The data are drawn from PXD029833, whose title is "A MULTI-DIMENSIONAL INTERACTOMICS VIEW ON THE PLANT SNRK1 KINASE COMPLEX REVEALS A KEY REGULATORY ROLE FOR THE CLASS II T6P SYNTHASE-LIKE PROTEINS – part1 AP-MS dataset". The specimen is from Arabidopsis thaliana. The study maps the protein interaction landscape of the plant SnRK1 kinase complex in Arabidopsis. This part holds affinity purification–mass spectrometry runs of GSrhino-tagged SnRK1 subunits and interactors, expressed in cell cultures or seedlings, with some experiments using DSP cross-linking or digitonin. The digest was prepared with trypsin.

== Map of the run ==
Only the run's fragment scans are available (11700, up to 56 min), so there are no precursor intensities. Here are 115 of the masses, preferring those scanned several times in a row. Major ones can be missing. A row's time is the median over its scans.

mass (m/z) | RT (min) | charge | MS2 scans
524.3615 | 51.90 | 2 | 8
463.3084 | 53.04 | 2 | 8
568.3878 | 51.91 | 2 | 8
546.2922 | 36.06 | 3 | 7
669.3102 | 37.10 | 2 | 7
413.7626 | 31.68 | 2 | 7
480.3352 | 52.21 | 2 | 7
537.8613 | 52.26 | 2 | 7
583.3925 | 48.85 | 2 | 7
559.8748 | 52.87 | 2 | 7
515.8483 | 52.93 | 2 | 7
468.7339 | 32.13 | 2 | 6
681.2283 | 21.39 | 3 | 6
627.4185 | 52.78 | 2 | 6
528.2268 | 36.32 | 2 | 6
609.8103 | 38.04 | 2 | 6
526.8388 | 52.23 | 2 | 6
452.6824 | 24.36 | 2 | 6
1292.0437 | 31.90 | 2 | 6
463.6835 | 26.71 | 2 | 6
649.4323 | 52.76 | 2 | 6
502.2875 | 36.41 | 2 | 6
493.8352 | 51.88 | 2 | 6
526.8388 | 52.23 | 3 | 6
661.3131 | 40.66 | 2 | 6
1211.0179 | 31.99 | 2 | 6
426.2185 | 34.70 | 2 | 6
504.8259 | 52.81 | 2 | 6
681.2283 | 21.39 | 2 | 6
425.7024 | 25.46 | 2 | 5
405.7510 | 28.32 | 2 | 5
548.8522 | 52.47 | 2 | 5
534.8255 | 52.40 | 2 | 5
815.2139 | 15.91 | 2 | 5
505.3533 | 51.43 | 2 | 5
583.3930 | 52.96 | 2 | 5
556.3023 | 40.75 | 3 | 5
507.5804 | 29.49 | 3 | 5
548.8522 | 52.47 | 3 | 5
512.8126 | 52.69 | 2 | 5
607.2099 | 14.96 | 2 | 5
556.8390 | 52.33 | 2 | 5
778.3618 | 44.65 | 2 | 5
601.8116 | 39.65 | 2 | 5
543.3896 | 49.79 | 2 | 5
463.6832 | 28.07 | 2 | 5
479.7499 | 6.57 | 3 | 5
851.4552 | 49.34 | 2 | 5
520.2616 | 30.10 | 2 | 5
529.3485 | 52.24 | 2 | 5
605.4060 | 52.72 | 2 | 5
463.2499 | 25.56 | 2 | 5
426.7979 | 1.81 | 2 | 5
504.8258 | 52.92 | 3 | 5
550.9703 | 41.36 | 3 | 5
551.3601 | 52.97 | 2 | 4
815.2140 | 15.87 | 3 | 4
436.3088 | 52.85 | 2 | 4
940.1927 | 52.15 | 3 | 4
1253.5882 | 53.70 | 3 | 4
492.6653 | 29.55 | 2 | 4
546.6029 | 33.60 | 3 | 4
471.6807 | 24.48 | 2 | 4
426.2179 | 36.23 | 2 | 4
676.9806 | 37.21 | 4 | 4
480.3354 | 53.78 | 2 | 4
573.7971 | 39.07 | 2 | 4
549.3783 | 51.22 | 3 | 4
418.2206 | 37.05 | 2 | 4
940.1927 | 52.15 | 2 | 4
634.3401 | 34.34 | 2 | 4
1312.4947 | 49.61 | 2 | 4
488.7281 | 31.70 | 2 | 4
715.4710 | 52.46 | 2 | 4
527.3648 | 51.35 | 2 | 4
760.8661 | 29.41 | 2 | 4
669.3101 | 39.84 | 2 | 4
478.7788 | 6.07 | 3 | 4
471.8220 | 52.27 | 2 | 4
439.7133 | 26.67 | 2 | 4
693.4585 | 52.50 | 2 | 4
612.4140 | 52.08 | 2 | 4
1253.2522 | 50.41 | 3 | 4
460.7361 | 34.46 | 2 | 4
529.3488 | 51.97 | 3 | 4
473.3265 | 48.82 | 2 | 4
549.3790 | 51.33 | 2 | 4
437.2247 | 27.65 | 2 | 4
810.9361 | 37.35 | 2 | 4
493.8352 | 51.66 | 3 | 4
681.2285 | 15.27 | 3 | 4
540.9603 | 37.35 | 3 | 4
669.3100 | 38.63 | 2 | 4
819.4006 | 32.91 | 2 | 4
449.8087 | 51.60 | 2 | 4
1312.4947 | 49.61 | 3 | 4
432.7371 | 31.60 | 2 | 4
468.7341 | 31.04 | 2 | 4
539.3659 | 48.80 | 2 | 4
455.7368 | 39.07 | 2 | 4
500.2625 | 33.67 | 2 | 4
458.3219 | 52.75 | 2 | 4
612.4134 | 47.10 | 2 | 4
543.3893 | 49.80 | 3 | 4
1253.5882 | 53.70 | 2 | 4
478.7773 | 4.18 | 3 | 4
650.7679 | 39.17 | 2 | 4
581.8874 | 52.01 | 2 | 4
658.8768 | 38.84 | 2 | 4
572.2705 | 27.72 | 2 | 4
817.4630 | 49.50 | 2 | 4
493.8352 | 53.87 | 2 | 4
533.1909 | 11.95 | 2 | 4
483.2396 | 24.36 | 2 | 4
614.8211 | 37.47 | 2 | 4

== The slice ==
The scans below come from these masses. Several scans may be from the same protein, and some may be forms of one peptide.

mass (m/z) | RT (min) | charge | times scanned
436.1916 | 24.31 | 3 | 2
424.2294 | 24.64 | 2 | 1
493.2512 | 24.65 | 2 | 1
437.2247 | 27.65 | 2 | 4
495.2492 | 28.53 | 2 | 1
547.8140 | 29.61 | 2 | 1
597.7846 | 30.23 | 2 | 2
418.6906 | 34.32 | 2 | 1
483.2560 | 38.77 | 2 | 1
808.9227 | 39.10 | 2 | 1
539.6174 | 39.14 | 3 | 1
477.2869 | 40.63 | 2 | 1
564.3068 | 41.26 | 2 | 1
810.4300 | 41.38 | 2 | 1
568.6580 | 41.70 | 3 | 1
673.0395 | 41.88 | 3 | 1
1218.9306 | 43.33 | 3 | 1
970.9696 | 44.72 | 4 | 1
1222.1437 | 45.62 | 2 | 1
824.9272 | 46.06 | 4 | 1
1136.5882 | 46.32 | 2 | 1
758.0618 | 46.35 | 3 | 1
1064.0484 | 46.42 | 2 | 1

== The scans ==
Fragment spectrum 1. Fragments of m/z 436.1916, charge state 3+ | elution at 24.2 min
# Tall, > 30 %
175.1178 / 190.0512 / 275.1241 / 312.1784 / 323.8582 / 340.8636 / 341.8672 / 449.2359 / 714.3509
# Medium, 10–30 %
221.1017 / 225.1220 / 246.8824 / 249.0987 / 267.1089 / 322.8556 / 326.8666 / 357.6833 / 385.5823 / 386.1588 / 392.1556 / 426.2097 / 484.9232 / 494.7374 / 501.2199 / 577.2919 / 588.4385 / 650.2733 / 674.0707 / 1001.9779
Matches:
#1 (ac)-M(ox)EHHHQHHR | very high
From: Ricin B-like lectin EULS3 (EULS3, Q945P1)
Peak labels:
y1	175.1178
b1	190.0512
y3 2+	225.1220
int(EH-H2O)	249.0987
int(EH)	267.1089
int(HH)	275.1241
y2	312.1784
y5 2+	357.6833
b3-CH4SO	392.1556
y6 2+	426.2097
y3	449.2359
y7 2+	494.7374
y4	577.2919
y5	714.3509

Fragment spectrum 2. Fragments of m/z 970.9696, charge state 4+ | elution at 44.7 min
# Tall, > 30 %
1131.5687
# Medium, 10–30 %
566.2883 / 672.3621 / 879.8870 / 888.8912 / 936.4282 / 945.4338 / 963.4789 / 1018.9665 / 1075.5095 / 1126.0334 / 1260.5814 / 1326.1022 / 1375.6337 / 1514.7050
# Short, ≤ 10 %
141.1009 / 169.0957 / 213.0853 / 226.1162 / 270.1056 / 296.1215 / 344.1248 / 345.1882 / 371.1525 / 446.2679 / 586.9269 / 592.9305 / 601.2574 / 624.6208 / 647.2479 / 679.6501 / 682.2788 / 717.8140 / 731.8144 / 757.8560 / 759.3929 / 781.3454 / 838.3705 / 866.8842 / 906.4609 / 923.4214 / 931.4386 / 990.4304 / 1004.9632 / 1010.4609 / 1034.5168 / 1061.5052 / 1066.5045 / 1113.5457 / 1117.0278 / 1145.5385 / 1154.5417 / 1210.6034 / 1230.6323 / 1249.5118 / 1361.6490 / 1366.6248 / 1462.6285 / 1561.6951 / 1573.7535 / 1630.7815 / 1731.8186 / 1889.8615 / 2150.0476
Matches:
#1 HDEHQPFVSGN(deam)GGVVNTIFITGPDMVPAGFSPETLGR | high
From: Sucrose nonfermenting 4-like protein (SNF4, Q944A6)
Peak labels:
int(PA-CO)	141.1009
int(PA)	169.0957
int(PD)	213.0853
int(QP)	226.1162
int(GPD)	270.1056
int(PDM)	344.1248
int(TGPD)	371.1525
y4	446.2679
y11 2+	566.2883
b17 3+	592.9305
b5	647.2479
y6	672.3621
b19 3+	679.6501
b13 2+	682.2788
b14 2+	731.8144
y7	759.3929
b15 2+	781.3454
b16 2+	838.3705
b17-H2O 2+	879.8870
b17 2+	888.8912
y8	906.4609
b18-H2O 2+	936.4282
b18 2+	945.4338
y9	963.4789
b8	990.4304
b19-NH3 2+	1010.4609
b19 2+	1018.9665
y10	1034.5168
b20-H2O 2+	1066.5045
b20 2+	1075.5095
b21-H2O 2+	1117.0278
b21 2+	1126.0334
y11	1131.5687
b22-H2O 2+	1145.5385
b22 2+	1154.5417
y12	1230.6323
b11	1249.5118
b24 2+	1260.5814
b25 2+	1326.1022
b26-H2O 2+	1366.6248
b26 2+	1375.6337
b14	1462.6285
b15	1561.6951
y15	1573.7535
y16	1630.7815
y17	1731.8186
b18	1889.8615

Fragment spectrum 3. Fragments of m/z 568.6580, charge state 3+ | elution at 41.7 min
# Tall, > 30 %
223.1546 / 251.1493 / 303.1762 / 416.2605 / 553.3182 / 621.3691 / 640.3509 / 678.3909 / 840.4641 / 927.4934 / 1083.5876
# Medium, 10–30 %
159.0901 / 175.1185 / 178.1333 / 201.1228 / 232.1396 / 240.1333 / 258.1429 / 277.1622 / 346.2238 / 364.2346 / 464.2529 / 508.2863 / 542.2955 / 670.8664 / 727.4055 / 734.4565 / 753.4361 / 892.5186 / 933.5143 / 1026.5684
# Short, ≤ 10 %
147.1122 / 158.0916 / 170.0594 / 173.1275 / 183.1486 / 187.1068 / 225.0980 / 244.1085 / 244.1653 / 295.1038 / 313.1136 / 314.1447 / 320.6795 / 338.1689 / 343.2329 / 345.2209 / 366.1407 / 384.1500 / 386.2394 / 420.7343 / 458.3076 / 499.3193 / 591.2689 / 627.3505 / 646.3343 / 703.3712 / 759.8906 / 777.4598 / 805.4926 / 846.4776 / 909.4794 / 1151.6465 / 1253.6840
Matches:
#1 HLLSGLGVSSLSHIAGR | very high
From: Ubiquitin-like domain-containing protein (Q9FH07)
Peak labels:
y1-NH3	158.0916
int(LS-CO)	173.1275
y1	175.1185
int(VS)	187.1068
int(LS)	201.1228
a2	223.1546
int(SH)	225.0980
y2	232.1396
int(LSG-H2O)	240.1333
b2	251.1493
int(LSG)	258.1429
y5 2+	277.1622
y3	303.1762
y6 2+	320.6795
b3-H2O	346.2238
b3	364.2346
y4	416.2605
y8 2+	420.7343
y9 2+	464.2529
b5	508.2863
y11 2+	542.2955
y5	553.3182
b6	621.3691
y13 2+	627.3505
y6	640.3509
y14 2+	670.8664
b7	678.3909
y15 2+	727.4055
y7	753.4361
b8	777.4598
y8	840.4641
b9-H2O	846.4776
y9-H2O	909.4794
y9	927.4934
b10-H2O	933.5143
y10	1026.5684
y11	1083.5876
b12	1151.6465
y13	1253.6840

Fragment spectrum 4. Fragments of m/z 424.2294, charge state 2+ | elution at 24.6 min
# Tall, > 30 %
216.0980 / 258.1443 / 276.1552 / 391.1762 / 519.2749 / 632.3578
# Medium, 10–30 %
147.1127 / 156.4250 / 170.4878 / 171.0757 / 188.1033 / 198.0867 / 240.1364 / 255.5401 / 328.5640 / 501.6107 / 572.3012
Matches:
#1 NTIKDEK | very high
From: Heat shock 70 kDa protein 4 (HSP70-4, Q9LHA8) (or a close relative)
Peak labels:
y1	147.1127
a2	188.1033
b2-H2O	198.0867
b2	216.0980
y2-H2O	258.1443
y2	276.1552
y3	391.1762
y4	519.2749
b5	572.3012
y5	632.3578

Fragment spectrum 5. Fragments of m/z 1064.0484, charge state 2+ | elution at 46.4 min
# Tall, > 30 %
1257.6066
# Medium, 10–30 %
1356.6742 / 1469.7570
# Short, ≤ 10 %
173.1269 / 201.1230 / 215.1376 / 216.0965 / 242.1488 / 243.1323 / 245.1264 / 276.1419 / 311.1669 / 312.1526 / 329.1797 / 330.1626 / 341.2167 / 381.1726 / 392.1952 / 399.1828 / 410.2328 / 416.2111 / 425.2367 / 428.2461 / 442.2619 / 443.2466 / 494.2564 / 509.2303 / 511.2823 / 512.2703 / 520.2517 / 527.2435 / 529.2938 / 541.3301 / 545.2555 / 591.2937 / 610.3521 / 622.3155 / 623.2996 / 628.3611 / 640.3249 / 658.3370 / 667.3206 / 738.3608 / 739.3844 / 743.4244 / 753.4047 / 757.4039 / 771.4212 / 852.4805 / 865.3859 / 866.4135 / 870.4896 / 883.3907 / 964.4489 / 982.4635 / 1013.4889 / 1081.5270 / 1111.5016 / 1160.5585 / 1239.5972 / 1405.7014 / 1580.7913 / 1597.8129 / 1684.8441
Matches:
#1 IESLSQLVPFFQFSEVEK | high
From: Eukaryotic translation initiation factor 3 subunit A (TIF3A1, Q9LD55)
Peak labels:
int(SL-CO)	173.1269
int(SL)	201.1230
a2	215.1376
int(SQ)	216.0965
int(QL)	242.1488
b2	243.1323
int(PF)	245.1264
int(LSQ-H2O)	311.1669
b3-H2O	312.1526
int(LSQ)	329.1797
b3	330.1626
int(QLV)	341.2167
int(PFF)	392.1952
int(SLSQ)	416.2111
b4-H2O	425.2367
int(SQLV)	428.2461
int(LSQL)	442.2619
b4	443.2466
b5-H2O	512.2703
int(PFFQ)	520.2517
y5	591.2937
b6-H2O	640.3249
b6	658.3370
int(PFFQF)	667.3206
y6	738.3608
a7	743.4244
b7-H2O	753.4047
b7	771.4212
b8-H2O	852.4805
y7	866.4135
b8	870.4896
y8	1013.4889
y9	1160.5585
y10-H2O	1239.5972
y10	1257.6066
y11	1356.6742
y12	1469.7570
y13-NH3	1580.7913
y13	1597.8129
y14	1684.8441

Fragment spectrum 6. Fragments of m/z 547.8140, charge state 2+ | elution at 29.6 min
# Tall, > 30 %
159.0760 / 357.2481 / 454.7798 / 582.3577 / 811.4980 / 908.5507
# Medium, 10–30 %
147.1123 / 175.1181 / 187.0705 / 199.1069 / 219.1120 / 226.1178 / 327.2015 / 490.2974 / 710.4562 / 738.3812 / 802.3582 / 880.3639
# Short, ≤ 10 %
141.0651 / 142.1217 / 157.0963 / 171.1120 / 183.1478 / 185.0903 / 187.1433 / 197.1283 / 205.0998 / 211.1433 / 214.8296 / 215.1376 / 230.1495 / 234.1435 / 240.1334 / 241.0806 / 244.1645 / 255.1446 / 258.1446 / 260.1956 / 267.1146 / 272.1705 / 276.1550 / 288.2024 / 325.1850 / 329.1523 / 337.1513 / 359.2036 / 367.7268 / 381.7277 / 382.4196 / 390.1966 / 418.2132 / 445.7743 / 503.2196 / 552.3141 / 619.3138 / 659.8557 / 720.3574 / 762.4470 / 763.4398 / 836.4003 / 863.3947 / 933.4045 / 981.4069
Matches:
#1 DAPTKPQPLK | very high
From: At2g32600/T26B15.16 (At2g32600, O80897)
Peak labels:
y1	147.1123
a2	159.0760
int(PT-CO)	171.1120
int(PL-CO)	183.1478
b2	187.0705
int(PT)	199.1069
int(PL)	211.1433
int(PQ)	226.1178
int(TK)	230.1495
y2	260.1956
int(PTK)	327.2015
y3	357.2481
b8 2+	418.2132
y8-H2O 2+	445.7743
y8 2+	454.7798
y9 2+	490.2974
int(PTKPQ)	552.3141
y5	582.3577
y6	710.4562
b7-H2O	720.3574
b7	738.3812
y7	811.4980
y8	908.5507

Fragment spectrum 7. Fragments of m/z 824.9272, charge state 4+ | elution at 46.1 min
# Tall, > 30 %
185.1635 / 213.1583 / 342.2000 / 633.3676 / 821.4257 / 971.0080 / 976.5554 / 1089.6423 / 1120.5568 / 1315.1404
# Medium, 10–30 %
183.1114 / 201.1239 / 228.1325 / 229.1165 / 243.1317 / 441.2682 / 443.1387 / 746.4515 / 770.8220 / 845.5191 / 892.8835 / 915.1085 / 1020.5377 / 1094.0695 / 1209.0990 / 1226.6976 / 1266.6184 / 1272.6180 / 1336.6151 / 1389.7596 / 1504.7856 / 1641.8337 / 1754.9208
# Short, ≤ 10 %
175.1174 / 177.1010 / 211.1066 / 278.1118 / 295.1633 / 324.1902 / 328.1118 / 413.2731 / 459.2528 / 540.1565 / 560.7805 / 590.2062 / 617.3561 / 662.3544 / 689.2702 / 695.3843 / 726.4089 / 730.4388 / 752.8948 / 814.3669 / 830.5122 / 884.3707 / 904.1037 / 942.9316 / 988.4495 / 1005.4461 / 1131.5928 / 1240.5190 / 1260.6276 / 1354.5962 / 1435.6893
Matches:
#1 VIEVINPDDDFVWIHDYHLMVLPTFLR | very high
From: Probable alpha,alpha-trehalose-phosphate synthase [UDP-forming] 7 (TPS7, Q9LMI0)
Peak labels:
y1	175.1174
a2	185.1635
int(EV-CO)	201.1239
int(EV-H2O)	211.1066
b2	213.1583
int(IN)	228.1325
int(EV)	229.1165
int(IE)	243.1317
b3-H2O	324.1902
int(PDD)	328.1118
b3	342.2000
a4	413.2731
b4	441.2682
int(PDDD)	443.1387
int(LPTF)	459.2528
int(PDDDF)	590.2062
y5	633.3676
int(PDDDFV)	689.2702
y11 2+	695.3843
y6	746.4515
y12 2+	752.8948
y13 2+	821.4257
y7	845.5191
y22 3+	915.1085
y15 2+	971.0080
y8	976.5554
y16 2+	1020.5377
y9	1089.6423
y17 2+	1094.0695
y19 2+	1209.0990
y10	1226.6976
y20 2+	1266.6184
y21 2+	1315.1404
y11	1389.7596
y12	1504.7856
y13	1641.8337
y14	1754.9208

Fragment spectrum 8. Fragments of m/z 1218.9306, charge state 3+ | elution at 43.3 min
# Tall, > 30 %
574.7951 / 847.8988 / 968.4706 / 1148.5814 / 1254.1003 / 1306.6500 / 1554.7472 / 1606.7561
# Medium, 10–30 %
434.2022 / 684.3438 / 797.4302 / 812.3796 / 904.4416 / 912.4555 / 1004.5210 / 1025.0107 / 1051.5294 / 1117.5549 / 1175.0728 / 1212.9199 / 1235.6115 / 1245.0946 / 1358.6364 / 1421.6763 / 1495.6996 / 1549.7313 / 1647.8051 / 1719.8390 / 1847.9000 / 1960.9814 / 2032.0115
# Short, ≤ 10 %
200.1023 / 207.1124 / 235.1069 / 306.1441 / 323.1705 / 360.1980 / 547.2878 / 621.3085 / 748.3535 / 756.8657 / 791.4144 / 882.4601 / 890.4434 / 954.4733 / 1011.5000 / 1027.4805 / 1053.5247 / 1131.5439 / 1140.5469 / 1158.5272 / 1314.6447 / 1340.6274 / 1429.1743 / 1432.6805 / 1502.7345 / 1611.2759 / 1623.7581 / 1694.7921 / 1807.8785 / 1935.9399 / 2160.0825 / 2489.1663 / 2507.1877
Matches:
#1 AYAQIHLDDMTVHQALQLGQDASPPYGIFNGQR | very high
From: Sucrose nonfermenting 4-like protein (SNF4, Q944A6)
Peak labels:
int(AQ)	200.1023
a2	207.1124
b2	235.1069
b3	306.1441
y3	360.1980
b4	434.2022
b5	547.2878
y10 2+	574.7951
y5	621.3085
b6	684.3438
b13 2+	748.3535
y7	791.4144
b7	797.4302
b14 2+	812.3796
b15 2+	847.8988
b16 2+	904.4416
b8	912.4555
y8	954.4733
b17 2+	968.4706
b18 2+	1025.0107
b9	1027.4805
y9	1051.5294
b19 2+	1053.5247
b20 2+	1117.5549
y10	1148.5814
b10	1158.5272
b21 2+	1175.0728
p-H2O 3+	1212.9199
y11	1235.6115
b23-H2O 2+	1245.0946
b23 2+	1254.1003
y12	1306.6500
y24 2+	1314.6447
b12-H2O	1340.6274
b12	1358.6364
y13	1421.6763
b26 2+	1432.6805
b13	1495.6996
y14	1549.7313
y28 2+	1554.7472
y15	1606.7561
y29 2+	1611.2759
b14	1623.7581
b15	1694.7921
y16	1719.8390
b16	1807.8785
y17	1847.9000
b17	1935.9399
y18	1960.9814
y19	2032.0115
y20	2160.0825
b23-H2O	2489.1663
b23	2507.1877

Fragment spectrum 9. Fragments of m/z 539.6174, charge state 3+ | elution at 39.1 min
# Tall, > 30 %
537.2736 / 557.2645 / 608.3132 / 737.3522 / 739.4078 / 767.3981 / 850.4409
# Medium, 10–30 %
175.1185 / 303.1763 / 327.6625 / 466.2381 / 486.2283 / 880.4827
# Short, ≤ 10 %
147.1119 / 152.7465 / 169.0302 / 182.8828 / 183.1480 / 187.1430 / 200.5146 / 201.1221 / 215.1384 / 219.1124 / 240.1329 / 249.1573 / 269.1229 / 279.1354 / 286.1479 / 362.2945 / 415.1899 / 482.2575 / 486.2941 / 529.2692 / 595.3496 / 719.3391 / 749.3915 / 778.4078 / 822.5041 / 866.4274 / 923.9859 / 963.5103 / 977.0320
Matches:
#1 REEAAPLIEAAYQR | very high
From: Eukaryotic translation initiation factor 3 subunit A (TIF3A1, Q9LD55)
Peak labels:
y1	175.1185
int(AAP)	240.1329
b2-NH3	269.1229
b5 2+	279.1354
b2	286.1479
y2	303.1763
b6 2+	327.6625
b3	415.1899
y3	466.2381
y8 2+	482.2575
b4	486.2283
a5	529.2692
y4	537.2736
b5	557.2645
y5	608.3132
y6-H2O	719.3391
y6	737.3522
a7	739.4078
b7-H2O	749.3915
b7	767.3981
y7	850.4409
b8	880.4827
y8	963.5103

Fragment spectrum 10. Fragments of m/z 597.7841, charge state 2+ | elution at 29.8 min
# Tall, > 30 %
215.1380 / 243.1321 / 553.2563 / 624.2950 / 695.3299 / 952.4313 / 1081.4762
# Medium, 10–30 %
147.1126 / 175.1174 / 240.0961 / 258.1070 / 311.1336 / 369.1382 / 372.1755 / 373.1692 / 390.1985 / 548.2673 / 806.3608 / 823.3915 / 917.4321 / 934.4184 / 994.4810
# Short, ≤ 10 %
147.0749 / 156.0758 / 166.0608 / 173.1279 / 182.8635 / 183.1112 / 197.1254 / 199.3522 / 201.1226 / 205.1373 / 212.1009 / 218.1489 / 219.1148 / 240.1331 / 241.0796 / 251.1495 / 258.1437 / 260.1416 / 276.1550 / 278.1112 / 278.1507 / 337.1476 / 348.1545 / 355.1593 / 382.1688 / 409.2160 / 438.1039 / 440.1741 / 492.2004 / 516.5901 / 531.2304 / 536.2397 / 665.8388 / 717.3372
Matches:
#1 IEEQAAYNEK | very high
From: F28J9.12 protein (F28J9.12, Q9S9R7)
Peak labels:
y1	147.1126
a2	215.1380
int(EQ-H2O)	240.0961
b2	243.1321
int(EQ)	258.1070
y2-H2O	258.1437
y2	276.1550
int(YN)	278.1112
b3	372.1755
y3-NH3	373.1692
y3	390.1985
y4-NH3	536.2397
y4	553.2563
y5	624.2950
y6	695.3299
y7-NH3	806.3608
y7	823.3915
y8-H2O	934.4184
y8	952.4313
y9	1081.4762

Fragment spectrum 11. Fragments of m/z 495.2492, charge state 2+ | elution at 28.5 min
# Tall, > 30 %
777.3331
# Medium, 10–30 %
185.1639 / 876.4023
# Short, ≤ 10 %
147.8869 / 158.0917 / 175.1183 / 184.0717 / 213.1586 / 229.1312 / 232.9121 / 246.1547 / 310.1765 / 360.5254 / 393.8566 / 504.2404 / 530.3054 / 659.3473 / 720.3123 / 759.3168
Matches:
#1 IVGSEEEAR | very high
From: Multiple organellar RNA editing factor 6, mitochondrial (MORF6, O82169)
Peak labels:
y1-NH3	158.0917
y1	175.1183
a2	185.1639
b2	213.1586
y2-NH3	229.1312
y2	246.1547
y4	504.2404
y6	720.3123
y7-H2O	759.3168
y7	777.3331
y8	876.4023

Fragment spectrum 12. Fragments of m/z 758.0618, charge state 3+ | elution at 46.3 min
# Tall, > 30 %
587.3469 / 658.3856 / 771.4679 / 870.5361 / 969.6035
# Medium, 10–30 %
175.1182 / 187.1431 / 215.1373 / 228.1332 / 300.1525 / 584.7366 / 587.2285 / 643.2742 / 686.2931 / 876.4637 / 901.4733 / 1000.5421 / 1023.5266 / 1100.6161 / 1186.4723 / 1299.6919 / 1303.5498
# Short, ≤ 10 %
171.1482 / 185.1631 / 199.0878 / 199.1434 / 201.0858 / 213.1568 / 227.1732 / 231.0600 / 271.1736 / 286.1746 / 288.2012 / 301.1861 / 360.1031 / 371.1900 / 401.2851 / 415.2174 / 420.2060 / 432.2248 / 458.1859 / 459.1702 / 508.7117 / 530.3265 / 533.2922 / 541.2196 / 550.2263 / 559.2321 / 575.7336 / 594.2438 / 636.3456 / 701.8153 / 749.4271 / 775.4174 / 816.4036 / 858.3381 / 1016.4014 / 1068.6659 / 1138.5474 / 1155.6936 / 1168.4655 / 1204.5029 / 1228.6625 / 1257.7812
Matches:
#1 VQDDEVGDGTTSVVVLAGELLR | very high
From: T-complex protein 1 subunit beta (CCT2, Q940P8)
Peak labels:
int(VV-CO)	171.1482
y1	175.1182
int(VL-CO)	185.1631
int(VV)	199.1434
int(VL)	213.1568
int(LL)	227.1732
b2	228.1332
int(DD)	231.0600
y2-NH3	271.1736
int(SVV)	286.1746
y2	288.2012
int(GEL)	300.1525
int(DDE)	360.1031
int(LAGE)	371.1900
y3	401.2851
b4	458.1859
int(DDEV)	459.1702
y4	530.3265
a5	559.2321
b5	587.2285
y5	587.3469
y6	658.3856
b6	686.2931
y7	771.4679
b8	858.3381
y8	870.5361
y9	969.6035
b10	1016.4014
y10	1068.6659
y11	1155.6936
b12-H2O	1186.4723
b13	1303.5498

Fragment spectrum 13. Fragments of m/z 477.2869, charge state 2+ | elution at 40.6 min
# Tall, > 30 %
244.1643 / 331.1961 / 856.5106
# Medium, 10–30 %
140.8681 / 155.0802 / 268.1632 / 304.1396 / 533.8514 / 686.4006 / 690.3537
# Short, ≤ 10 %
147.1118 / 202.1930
Matches:
#1 PGLIEISPK | very high
From: DNA-directed RNA polymerases II, IV and V subunit 3 (NRPB3, Q39211)
Peak labels:
y1	147.1118
b2	155.0802
y2	244.1643
b3	268.1632
y3	331.1961
y6	686.4006
y8	856.5106

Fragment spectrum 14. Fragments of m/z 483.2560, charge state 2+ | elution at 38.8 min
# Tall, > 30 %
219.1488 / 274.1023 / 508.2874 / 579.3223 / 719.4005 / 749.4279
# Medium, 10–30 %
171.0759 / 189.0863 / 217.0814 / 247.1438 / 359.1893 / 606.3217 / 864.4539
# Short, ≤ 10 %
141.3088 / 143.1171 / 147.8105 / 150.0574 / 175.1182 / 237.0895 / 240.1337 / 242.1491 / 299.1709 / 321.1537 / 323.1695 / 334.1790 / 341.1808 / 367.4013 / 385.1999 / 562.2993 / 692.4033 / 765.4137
Matches:
#1 TDGIAGLYR | very high
From: ADP,ATP carrier protein 1, mitochondrial (AAC1, P31167)
Peak labels:
y1	175.1182
a2	189.0863
b2	217.0814
int(GIA)	242.1491
b3	274.1023
int(GIAG)	299.1709
y2-NH3	321.1537
y4	508.2874
y5-NH3	562.2993
y5	579.3223
y6	692.4033
y7	749.4279
y8	864.4539

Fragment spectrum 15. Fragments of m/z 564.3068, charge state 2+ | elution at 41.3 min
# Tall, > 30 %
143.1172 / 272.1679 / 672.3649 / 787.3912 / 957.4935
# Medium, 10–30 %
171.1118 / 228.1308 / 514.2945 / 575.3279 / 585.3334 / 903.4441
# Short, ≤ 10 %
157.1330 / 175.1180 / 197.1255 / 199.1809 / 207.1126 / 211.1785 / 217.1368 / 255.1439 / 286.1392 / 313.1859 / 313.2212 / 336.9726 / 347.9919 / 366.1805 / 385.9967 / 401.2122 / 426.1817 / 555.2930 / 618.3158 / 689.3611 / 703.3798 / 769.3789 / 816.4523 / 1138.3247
Matches:
#1 GLGLDSALEPR | very high
From: RuvB-like helicase (AN1_LOCUS27104, A0A654GEZ2)
Peak labels:
a2	143.1172
b2	171.1118
y1	175.1180
b3	228.1308
y2-NH3	255.1439
y2	272.1679
int(GLD)	286.1392
y3	401.2122
y4	514.2945
p-H2O 2+	555.2930
y5	585.3334
y6	672.3649
y7-H2O	769.3789
y7	787.3912
y9	957.4935

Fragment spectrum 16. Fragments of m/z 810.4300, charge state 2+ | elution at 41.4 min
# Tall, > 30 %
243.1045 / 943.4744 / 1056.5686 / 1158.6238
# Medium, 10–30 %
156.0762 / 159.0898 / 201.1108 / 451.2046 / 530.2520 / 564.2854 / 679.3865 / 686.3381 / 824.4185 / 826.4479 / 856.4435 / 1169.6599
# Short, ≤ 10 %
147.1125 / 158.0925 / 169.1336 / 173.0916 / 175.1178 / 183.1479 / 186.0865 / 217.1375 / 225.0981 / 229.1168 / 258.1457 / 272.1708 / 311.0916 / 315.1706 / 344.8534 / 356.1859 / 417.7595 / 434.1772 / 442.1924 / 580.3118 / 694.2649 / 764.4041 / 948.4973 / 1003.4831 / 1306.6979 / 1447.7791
Matches:
#1 NAQHLLSGLGVSSLSH | very high
From: Ubiquitin-like domain-containing protein (Q9FH07)
Peak labels:
y1	156.0762
a2	158.0925
b2	186.0865
y2-H2O	225.0981
y2	243.1045
y3	356.1859
b4-NH3	434.1772
b4	451.2046
y5	530.2520
b5	564.2854
b12-H2O 2+	580.3118
y7	686.3381
b7	764.4041
y9	856.4435
y10	943.4744
y11	1056.5686
y12	1169.6599
y13	1306.6979
b15-NH3	1447.7791

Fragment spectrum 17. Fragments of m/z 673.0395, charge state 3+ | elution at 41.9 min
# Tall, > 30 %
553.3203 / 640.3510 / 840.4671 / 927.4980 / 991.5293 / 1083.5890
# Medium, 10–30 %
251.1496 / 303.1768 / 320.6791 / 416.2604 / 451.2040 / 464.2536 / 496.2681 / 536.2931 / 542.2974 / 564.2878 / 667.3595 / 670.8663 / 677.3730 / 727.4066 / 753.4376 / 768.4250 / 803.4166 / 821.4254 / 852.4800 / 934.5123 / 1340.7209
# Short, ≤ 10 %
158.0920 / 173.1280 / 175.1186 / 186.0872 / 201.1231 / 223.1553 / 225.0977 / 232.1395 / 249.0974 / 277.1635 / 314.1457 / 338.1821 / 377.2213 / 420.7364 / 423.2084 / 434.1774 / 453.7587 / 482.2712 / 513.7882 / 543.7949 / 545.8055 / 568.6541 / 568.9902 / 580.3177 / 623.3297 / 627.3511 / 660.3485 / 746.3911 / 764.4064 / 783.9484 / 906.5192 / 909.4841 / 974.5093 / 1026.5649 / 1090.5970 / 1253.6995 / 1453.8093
Compared with scan 3, the neutral mass is about 313.14 Da heavier. Recurring here: that scan's y9 2+, y10, y11, y11 2+, y13, y13 2+, y14 2+ and y15 2+. Moved by the same mass: that scan's b2 to 564.2878 (b5 here), b3 to 677.3730 (b6 here), b5 to 821.4254 (b8 here), b6 to 934.5123 (b9 here), b7 to 991.5293 (b10 here).
Matches:
#1 NAQHLLSGLGVSSLSHIAGR | high
From: Ubiquitin-like domain-containing protein (Q9FH07)
Peak labels:
a2	158.0920
int(LS-CO)	173.1280
y1	175.1186
b2	186.0872
int(LS)	201.1231
int(HL-CO)	223.1553
int(SH)	225.0977
y2	232.1395
int(HL)	251.1496
y5 2+	277.1635
y3	303.1768
b3	314.1457
y6 2+	320.6791
int(LSH)	338.1821
y7 2+	377.2213
y4	416.2604
y8 2+	420.7364
a4	423.2084
b4-NH3	434.1774
b4	451.2040
y9 2+	464.2536
b10 2+	496.2681
y10 2+	513.7882
y5-NH3	536.2931
y11 2+	542.2974
b11 2+	545.8055
y5	553.3203
b5	564.2878
y17 3+	568.6541
y17 3+ M+1	568.9902
b12-H2O 2+	580.3177
y6-NH3	623.3297
y13 2+	627.3511
y6	640.3510
b6-NH3	660.3485
p-NH3 3+	667.3595
y14 2+	670.8663
b6	677.3730
y15 2+	727.4066
b7-H2O	746.3911
y7	753.4376
b7	764.4064
y16 2+	783.9484
b8-H2O	803.4166
b8	821.4254
y8	840.4671
y17 2+	852.4800
a9	906.5192
y9-H2O	909.4841
y9	927.4980
b9	934.5123
b10-NH3	974.5093
b10	991.5293
y10	1026.5649
y11	1083.5890
b11	1090.5970
y13	1253.6995
y14	1340.7209
y15	1453.8093

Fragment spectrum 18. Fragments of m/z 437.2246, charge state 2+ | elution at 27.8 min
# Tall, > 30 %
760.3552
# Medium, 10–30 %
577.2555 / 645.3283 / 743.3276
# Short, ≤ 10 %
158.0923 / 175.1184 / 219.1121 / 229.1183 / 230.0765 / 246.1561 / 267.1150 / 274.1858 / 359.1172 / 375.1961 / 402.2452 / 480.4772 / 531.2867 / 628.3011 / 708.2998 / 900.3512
Matches:
#1 IDENVQR | low
From: Serine/threonine-protein kinase SRK2I (SRK2I, Q39193) (or a close relative), if the peptide is right
Peak labels:
y1-NH3	158.0923
y1	175.1184
b2	229.1183
int(DEN)	359.1172
y3	402.2452
y5-NH3	628.3011
y5	645.3283
y6-NH3	743.3276
y6	760.3552

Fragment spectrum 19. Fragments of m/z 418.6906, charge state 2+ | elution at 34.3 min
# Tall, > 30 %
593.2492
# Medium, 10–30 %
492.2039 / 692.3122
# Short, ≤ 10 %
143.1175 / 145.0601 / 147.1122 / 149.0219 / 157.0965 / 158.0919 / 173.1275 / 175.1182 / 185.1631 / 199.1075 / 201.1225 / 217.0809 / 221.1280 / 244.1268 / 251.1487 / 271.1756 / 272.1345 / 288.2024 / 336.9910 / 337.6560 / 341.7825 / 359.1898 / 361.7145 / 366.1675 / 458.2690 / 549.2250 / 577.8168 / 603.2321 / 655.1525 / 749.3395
Matches:
#1 VGSTDDSR | very low
From: Endochitinase EP3 (EP3, Q9M2U5), if the peptide is right
Peak labels:
int(GS)	145.0601
b2	157.0965
y1-NH3	158.0919
y1	175.1182
int(TD)	217.0809
b3	244.1268
y4	492.2039
y5	593.2492

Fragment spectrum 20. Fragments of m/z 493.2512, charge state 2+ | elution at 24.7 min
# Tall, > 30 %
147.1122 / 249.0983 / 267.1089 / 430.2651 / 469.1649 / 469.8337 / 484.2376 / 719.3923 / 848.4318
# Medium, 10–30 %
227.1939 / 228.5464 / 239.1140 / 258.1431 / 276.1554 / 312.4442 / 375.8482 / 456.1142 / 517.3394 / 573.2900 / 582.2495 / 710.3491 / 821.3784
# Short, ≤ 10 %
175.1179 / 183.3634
Matches:
#1 HESDLKEK | very high
From: Eukaryotic translation initiation factor 3 subunit A (TIF3A1, Q9LD55)
Peak labels:
y1	147.1122
a2	239.1140
b2-H2O	249.0983
y2-H2O	258.1431
b2	267.1089
y2	276.1554
b4	469.1649
p-H2O 2+	484.2376
y4	517.3394
b5	582.2495
b6	710.3491
y6	719.3923
b7-H2O	821.3784
y7	848.4318

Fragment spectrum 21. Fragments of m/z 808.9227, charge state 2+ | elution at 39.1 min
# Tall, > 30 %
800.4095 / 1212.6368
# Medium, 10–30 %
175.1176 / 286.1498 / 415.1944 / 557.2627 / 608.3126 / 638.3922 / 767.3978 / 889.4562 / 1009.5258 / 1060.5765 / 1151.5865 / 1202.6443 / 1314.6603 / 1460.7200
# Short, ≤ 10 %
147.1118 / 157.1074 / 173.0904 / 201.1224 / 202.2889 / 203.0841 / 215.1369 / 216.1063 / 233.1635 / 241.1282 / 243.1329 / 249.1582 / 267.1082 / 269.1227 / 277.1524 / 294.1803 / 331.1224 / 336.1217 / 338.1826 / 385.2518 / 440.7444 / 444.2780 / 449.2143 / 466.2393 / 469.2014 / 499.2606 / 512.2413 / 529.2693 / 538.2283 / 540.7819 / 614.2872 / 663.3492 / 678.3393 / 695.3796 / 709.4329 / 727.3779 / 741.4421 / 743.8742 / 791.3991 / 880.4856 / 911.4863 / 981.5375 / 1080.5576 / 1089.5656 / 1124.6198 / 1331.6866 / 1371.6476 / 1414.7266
The same neutral mass as scan 9, in a different charge state and at about the same time. Shared peaks include that scan's b2, b3, b5, b7, b8, y1, y3 and y5.
Matches:
#1 REEAAPLIEAAYQR | very high
From: Eukaryotic translation initiation factor 3 subunit A (TIF3A1, Q9LD55)
Peak labels:
y1-H2O	157.1074
y1	175.1176
int(IE-CO)	215.1369
int(IE)	243.1329
b2-NH3	269.1227
b2	286.1498
b3	415.1944
b8 2+	440.7444
y3-NH3	449.2143
y3	466.2393
b4-NH3	469.2014
a5	529.2693
b10 2+	540.7819
b5	557.2627
y5	608.3126
b7	767.3978
p-NH3 2+	800.4095
b8	880.4856
b9	1009.5258
y9	1060.5765
b10	1080.5576
b11	1151.5865
y11	1202.6443
b12	1314.6603
y12	1331.6866
y13	1460.7200

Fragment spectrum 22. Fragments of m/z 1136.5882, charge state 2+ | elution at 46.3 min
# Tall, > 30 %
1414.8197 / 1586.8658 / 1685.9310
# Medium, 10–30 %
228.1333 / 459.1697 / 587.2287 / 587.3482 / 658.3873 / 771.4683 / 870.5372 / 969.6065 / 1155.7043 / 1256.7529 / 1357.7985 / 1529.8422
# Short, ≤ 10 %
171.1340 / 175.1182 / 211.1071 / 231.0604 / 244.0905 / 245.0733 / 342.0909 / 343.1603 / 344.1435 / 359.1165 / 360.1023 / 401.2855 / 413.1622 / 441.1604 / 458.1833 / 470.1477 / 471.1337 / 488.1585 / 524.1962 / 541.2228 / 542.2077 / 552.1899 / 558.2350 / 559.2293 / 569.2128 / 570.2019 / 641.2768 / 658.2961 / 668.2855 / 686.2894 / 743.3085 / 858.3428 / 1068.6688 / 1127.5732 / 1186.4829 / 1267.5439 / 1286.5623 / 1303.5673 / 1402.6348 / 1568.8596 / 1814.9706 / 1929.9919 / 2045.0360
The same neutral mass as scan 12, in a different charge state and at about the same time. Recurring here: scan 12's y3, y5, y6, y7, y8, y9, y10 and y11.
Matches:
#1 VQDDEVGDGTTSVVVLAGELLR | very high
From: T-complex protein 1 subunit beta (CCT2, Q940P8)
Peak labels:
y1	175.1182
b2-NH3	211.1071
b2	228.1333
int(DD)	231.0604
int(QD)	244.0905
int(DE)	245.0733
int(DDE-H2O)	342.0909
b3	343.1603
int(DEV)	344.1435
int(QDD)	359.1165
int(DDE)	360.1023
y3	401.2855
b4-NH3	441.1604
b4	458.1833
int(DDEV)	459.1697
int(QDDE)	488.1585
a5	559.2293
b5-H2O	569.2128
b5-NH3	570.2019
b5	587.2287
y5	587.3482
y6	658.3873
b6-H2O	668.2855
b6	686.2894
b7	743.3085
y7	771.4683
b8	858.3428
y8	870.5372
y9	969.6065
y10	1068.6688
p-H2O 2+	1127.5732
y11	1155.7043
b12-H2O	1186.4829
y12	1256.7529
b13	1303.5673
y13	1357.7985
b14	1402.6348
y14	1414.8197
y15	1529.8422
y16-H2O	1568.8596
y16	1586.8658
y17	1685.9310
y18	1814.9706
y19	1929.9919
y20	2045.0360

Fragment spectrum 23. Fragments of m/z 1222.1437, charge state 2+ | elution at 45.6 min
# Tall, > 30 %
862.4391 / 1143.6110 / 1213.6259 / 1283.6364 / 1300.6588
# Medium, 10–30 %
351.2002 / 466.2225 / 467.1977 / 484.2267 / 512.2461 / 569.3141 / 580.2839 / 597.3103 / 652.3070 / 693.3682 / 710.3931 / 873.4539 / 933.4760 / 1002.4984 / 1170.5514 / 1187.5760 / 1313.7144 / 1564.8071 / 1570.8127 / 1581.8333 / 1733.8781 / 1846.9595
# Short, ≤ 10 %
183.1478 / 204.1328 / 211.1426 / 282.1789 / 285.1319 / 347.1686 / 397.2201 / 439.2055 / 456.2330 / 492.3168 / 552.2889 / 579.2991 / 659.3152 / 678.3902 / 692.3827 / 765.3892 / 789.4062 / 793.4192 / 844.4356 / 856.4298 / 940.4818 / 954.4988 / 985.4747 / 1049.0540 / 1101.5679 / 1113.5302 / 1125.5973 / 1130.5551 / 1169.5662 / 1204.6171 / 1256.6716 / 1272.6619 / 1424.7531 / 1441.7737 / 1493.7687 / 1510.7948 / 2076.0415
Matches:
#1 QAFHILYEQGIPLAPLWDFGK | very high
From: Sucrose nonfermenting 4-like protein (SNF4, Q944A6)
Peak labels:
int(IP-CO)	183.1478
y2	204.1328
int(IP)	211.1426
int(PLA)	282.1789
int(FH)	285.1319
b3	347.1686
y3	351.2002
int(PLW)	397.2201
a4	456.2330
y4	466.2225
b4-NH3	467.1977
b4	484.2267
int(PLAPL)	492.3168
int(PLWD)	512.2461
a5	569.3141
b5-H2O	579.2991
b5-NH3	580.2839
b5	597.3103
y5	652.3070
int(PLWDF)	659.3152
int(PLAPLW)	678.3902
b6-H2O	692.3827
b6-NH3	693.3682
b6	710.3931
y6	765.3892
y7-H2O	844.4356
b7-NH3	856.4298
y7	862.4391
b7	873.4539
y8	933.4760
b8-NH3	985.4747
b8	1002.4984
y18 2+	1049.0540
b9-NH3	1113.5302
y10-H2O	1125.5973
b9	1130.5551
y10	1143.6110
b10-H2O	1169.5662
b10-NH3	1170.5514
b10	1187.5760
p-NH3 2+	1213.6259
a11	1272.6619
b11-NH3	1283.6364
b11	1300.6588
y12	1313.7144
y13-NH3	1424.7531
y13	1441.7737
b13-NH3	1493.7687
b13	1510.7948
b14-NH3	1564.8071
y14	1570.8127
b14	1581.8333
y15	1733.8781
y16	1846.9595
b18-NH3	2076.0415

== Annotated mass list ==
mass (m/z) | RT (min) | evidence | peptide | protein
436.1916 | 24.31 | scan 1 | (ac)-M(ox)EHHHQHHR | EULS3
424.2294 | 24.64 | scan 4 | NTIKDEK | HSP70-4 (or a close relative)
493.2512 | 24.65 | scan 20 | HESDLKEK | TIF3A1
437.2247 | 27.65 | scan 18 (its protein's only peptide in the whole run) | IDENVQR (uncertain) | SRK2I (or a close relative), if the peptide is right (rests on one peptide)
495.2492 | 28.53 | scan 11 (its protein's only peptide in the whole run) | IVGSEEEAR | MORF6 (rests on one peptide)
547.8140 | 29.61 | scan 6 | DAPTKPQPLK | At2g32600/T26B15.16 (O80897)
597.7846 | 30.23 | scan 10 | IEEQAAYNEK | F28J9.12
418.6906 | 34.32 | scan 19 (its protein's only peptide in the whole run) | VGSTDDSR (only a guess) | EP3, if the peptide is right (rests on one peptide)
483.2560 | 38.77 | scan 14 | TDGIAGLYR | AAC1
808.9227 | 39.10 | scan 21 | REEAAPLIEAAYQR | TIF3A1
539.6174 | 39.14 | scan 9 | REEAAPLIEAAYQR | TIF3A1
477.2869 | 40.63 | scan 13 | PGLIEISPK | NRPB3
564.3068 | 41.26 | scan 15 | GLGLDSALEPR | RuvB-like helicase (A0A654GEZ2)
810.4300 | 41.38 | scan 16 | NAQHLLSGLGVSSLSH | Ubiquitin-like domain-containing protein (Q9FH07)
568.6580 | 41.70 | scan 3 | HLLSGLGVSSLSHIAGR | Ubiquitin-like domain-containing protein (Q9FH07)
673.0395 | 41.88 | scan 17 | NAQHLLSGLGVSSLSHIAGR | Ubiquitin-like domain-containing protein (Q9FH07)
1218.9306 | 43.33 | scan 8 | AYAQIHLDDMTVHQALQLGQDASPPYGIFNGQR | SNF4
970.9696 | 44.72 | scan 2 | HDEHQPFVSGN(deam)GGVVNTIFITGPDMVPAGFSPETLGR | SNF4
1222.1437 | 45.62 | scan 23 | QAFHILYEQGIPLAPLWDFGK | SNF4
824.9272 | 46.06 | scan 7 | VIEVINPDDDFVWIHDYHLMVLPTFLR | TPS7
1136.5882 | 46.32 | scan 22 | VQDDEVGDGTTSVVVLAGELLR | CCT2
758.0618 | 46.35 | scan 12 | VQDDEVGDGTTSVVVLAGELLR | CCT2
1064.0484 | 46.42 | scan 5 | IESLSQLVPFFQFSEVEK | TIF3A1

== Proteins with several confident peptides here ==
- Scans 2, 8 and 23: 3 peptides of Sucrose nonfermenting 4-like protein (SNF4, Q944A6). These scans cover residues 82-118, 183-203 and 404-436 of its 487 residues.
- Scans 3, 16 and 17: 3 peptides of Ubiquitin-like domain-containing protein (Q9FH07). These scans cover residues 332-351 of its 902 residues.
- Scans 5, 9, 20 and 21: 3 peptides of Eukaryotic translation initiation factor 3 subunit A (TIF3A1, Q9LD55). These scans cover residues 467-484, 696-709 and 733-740 of its 987 residues.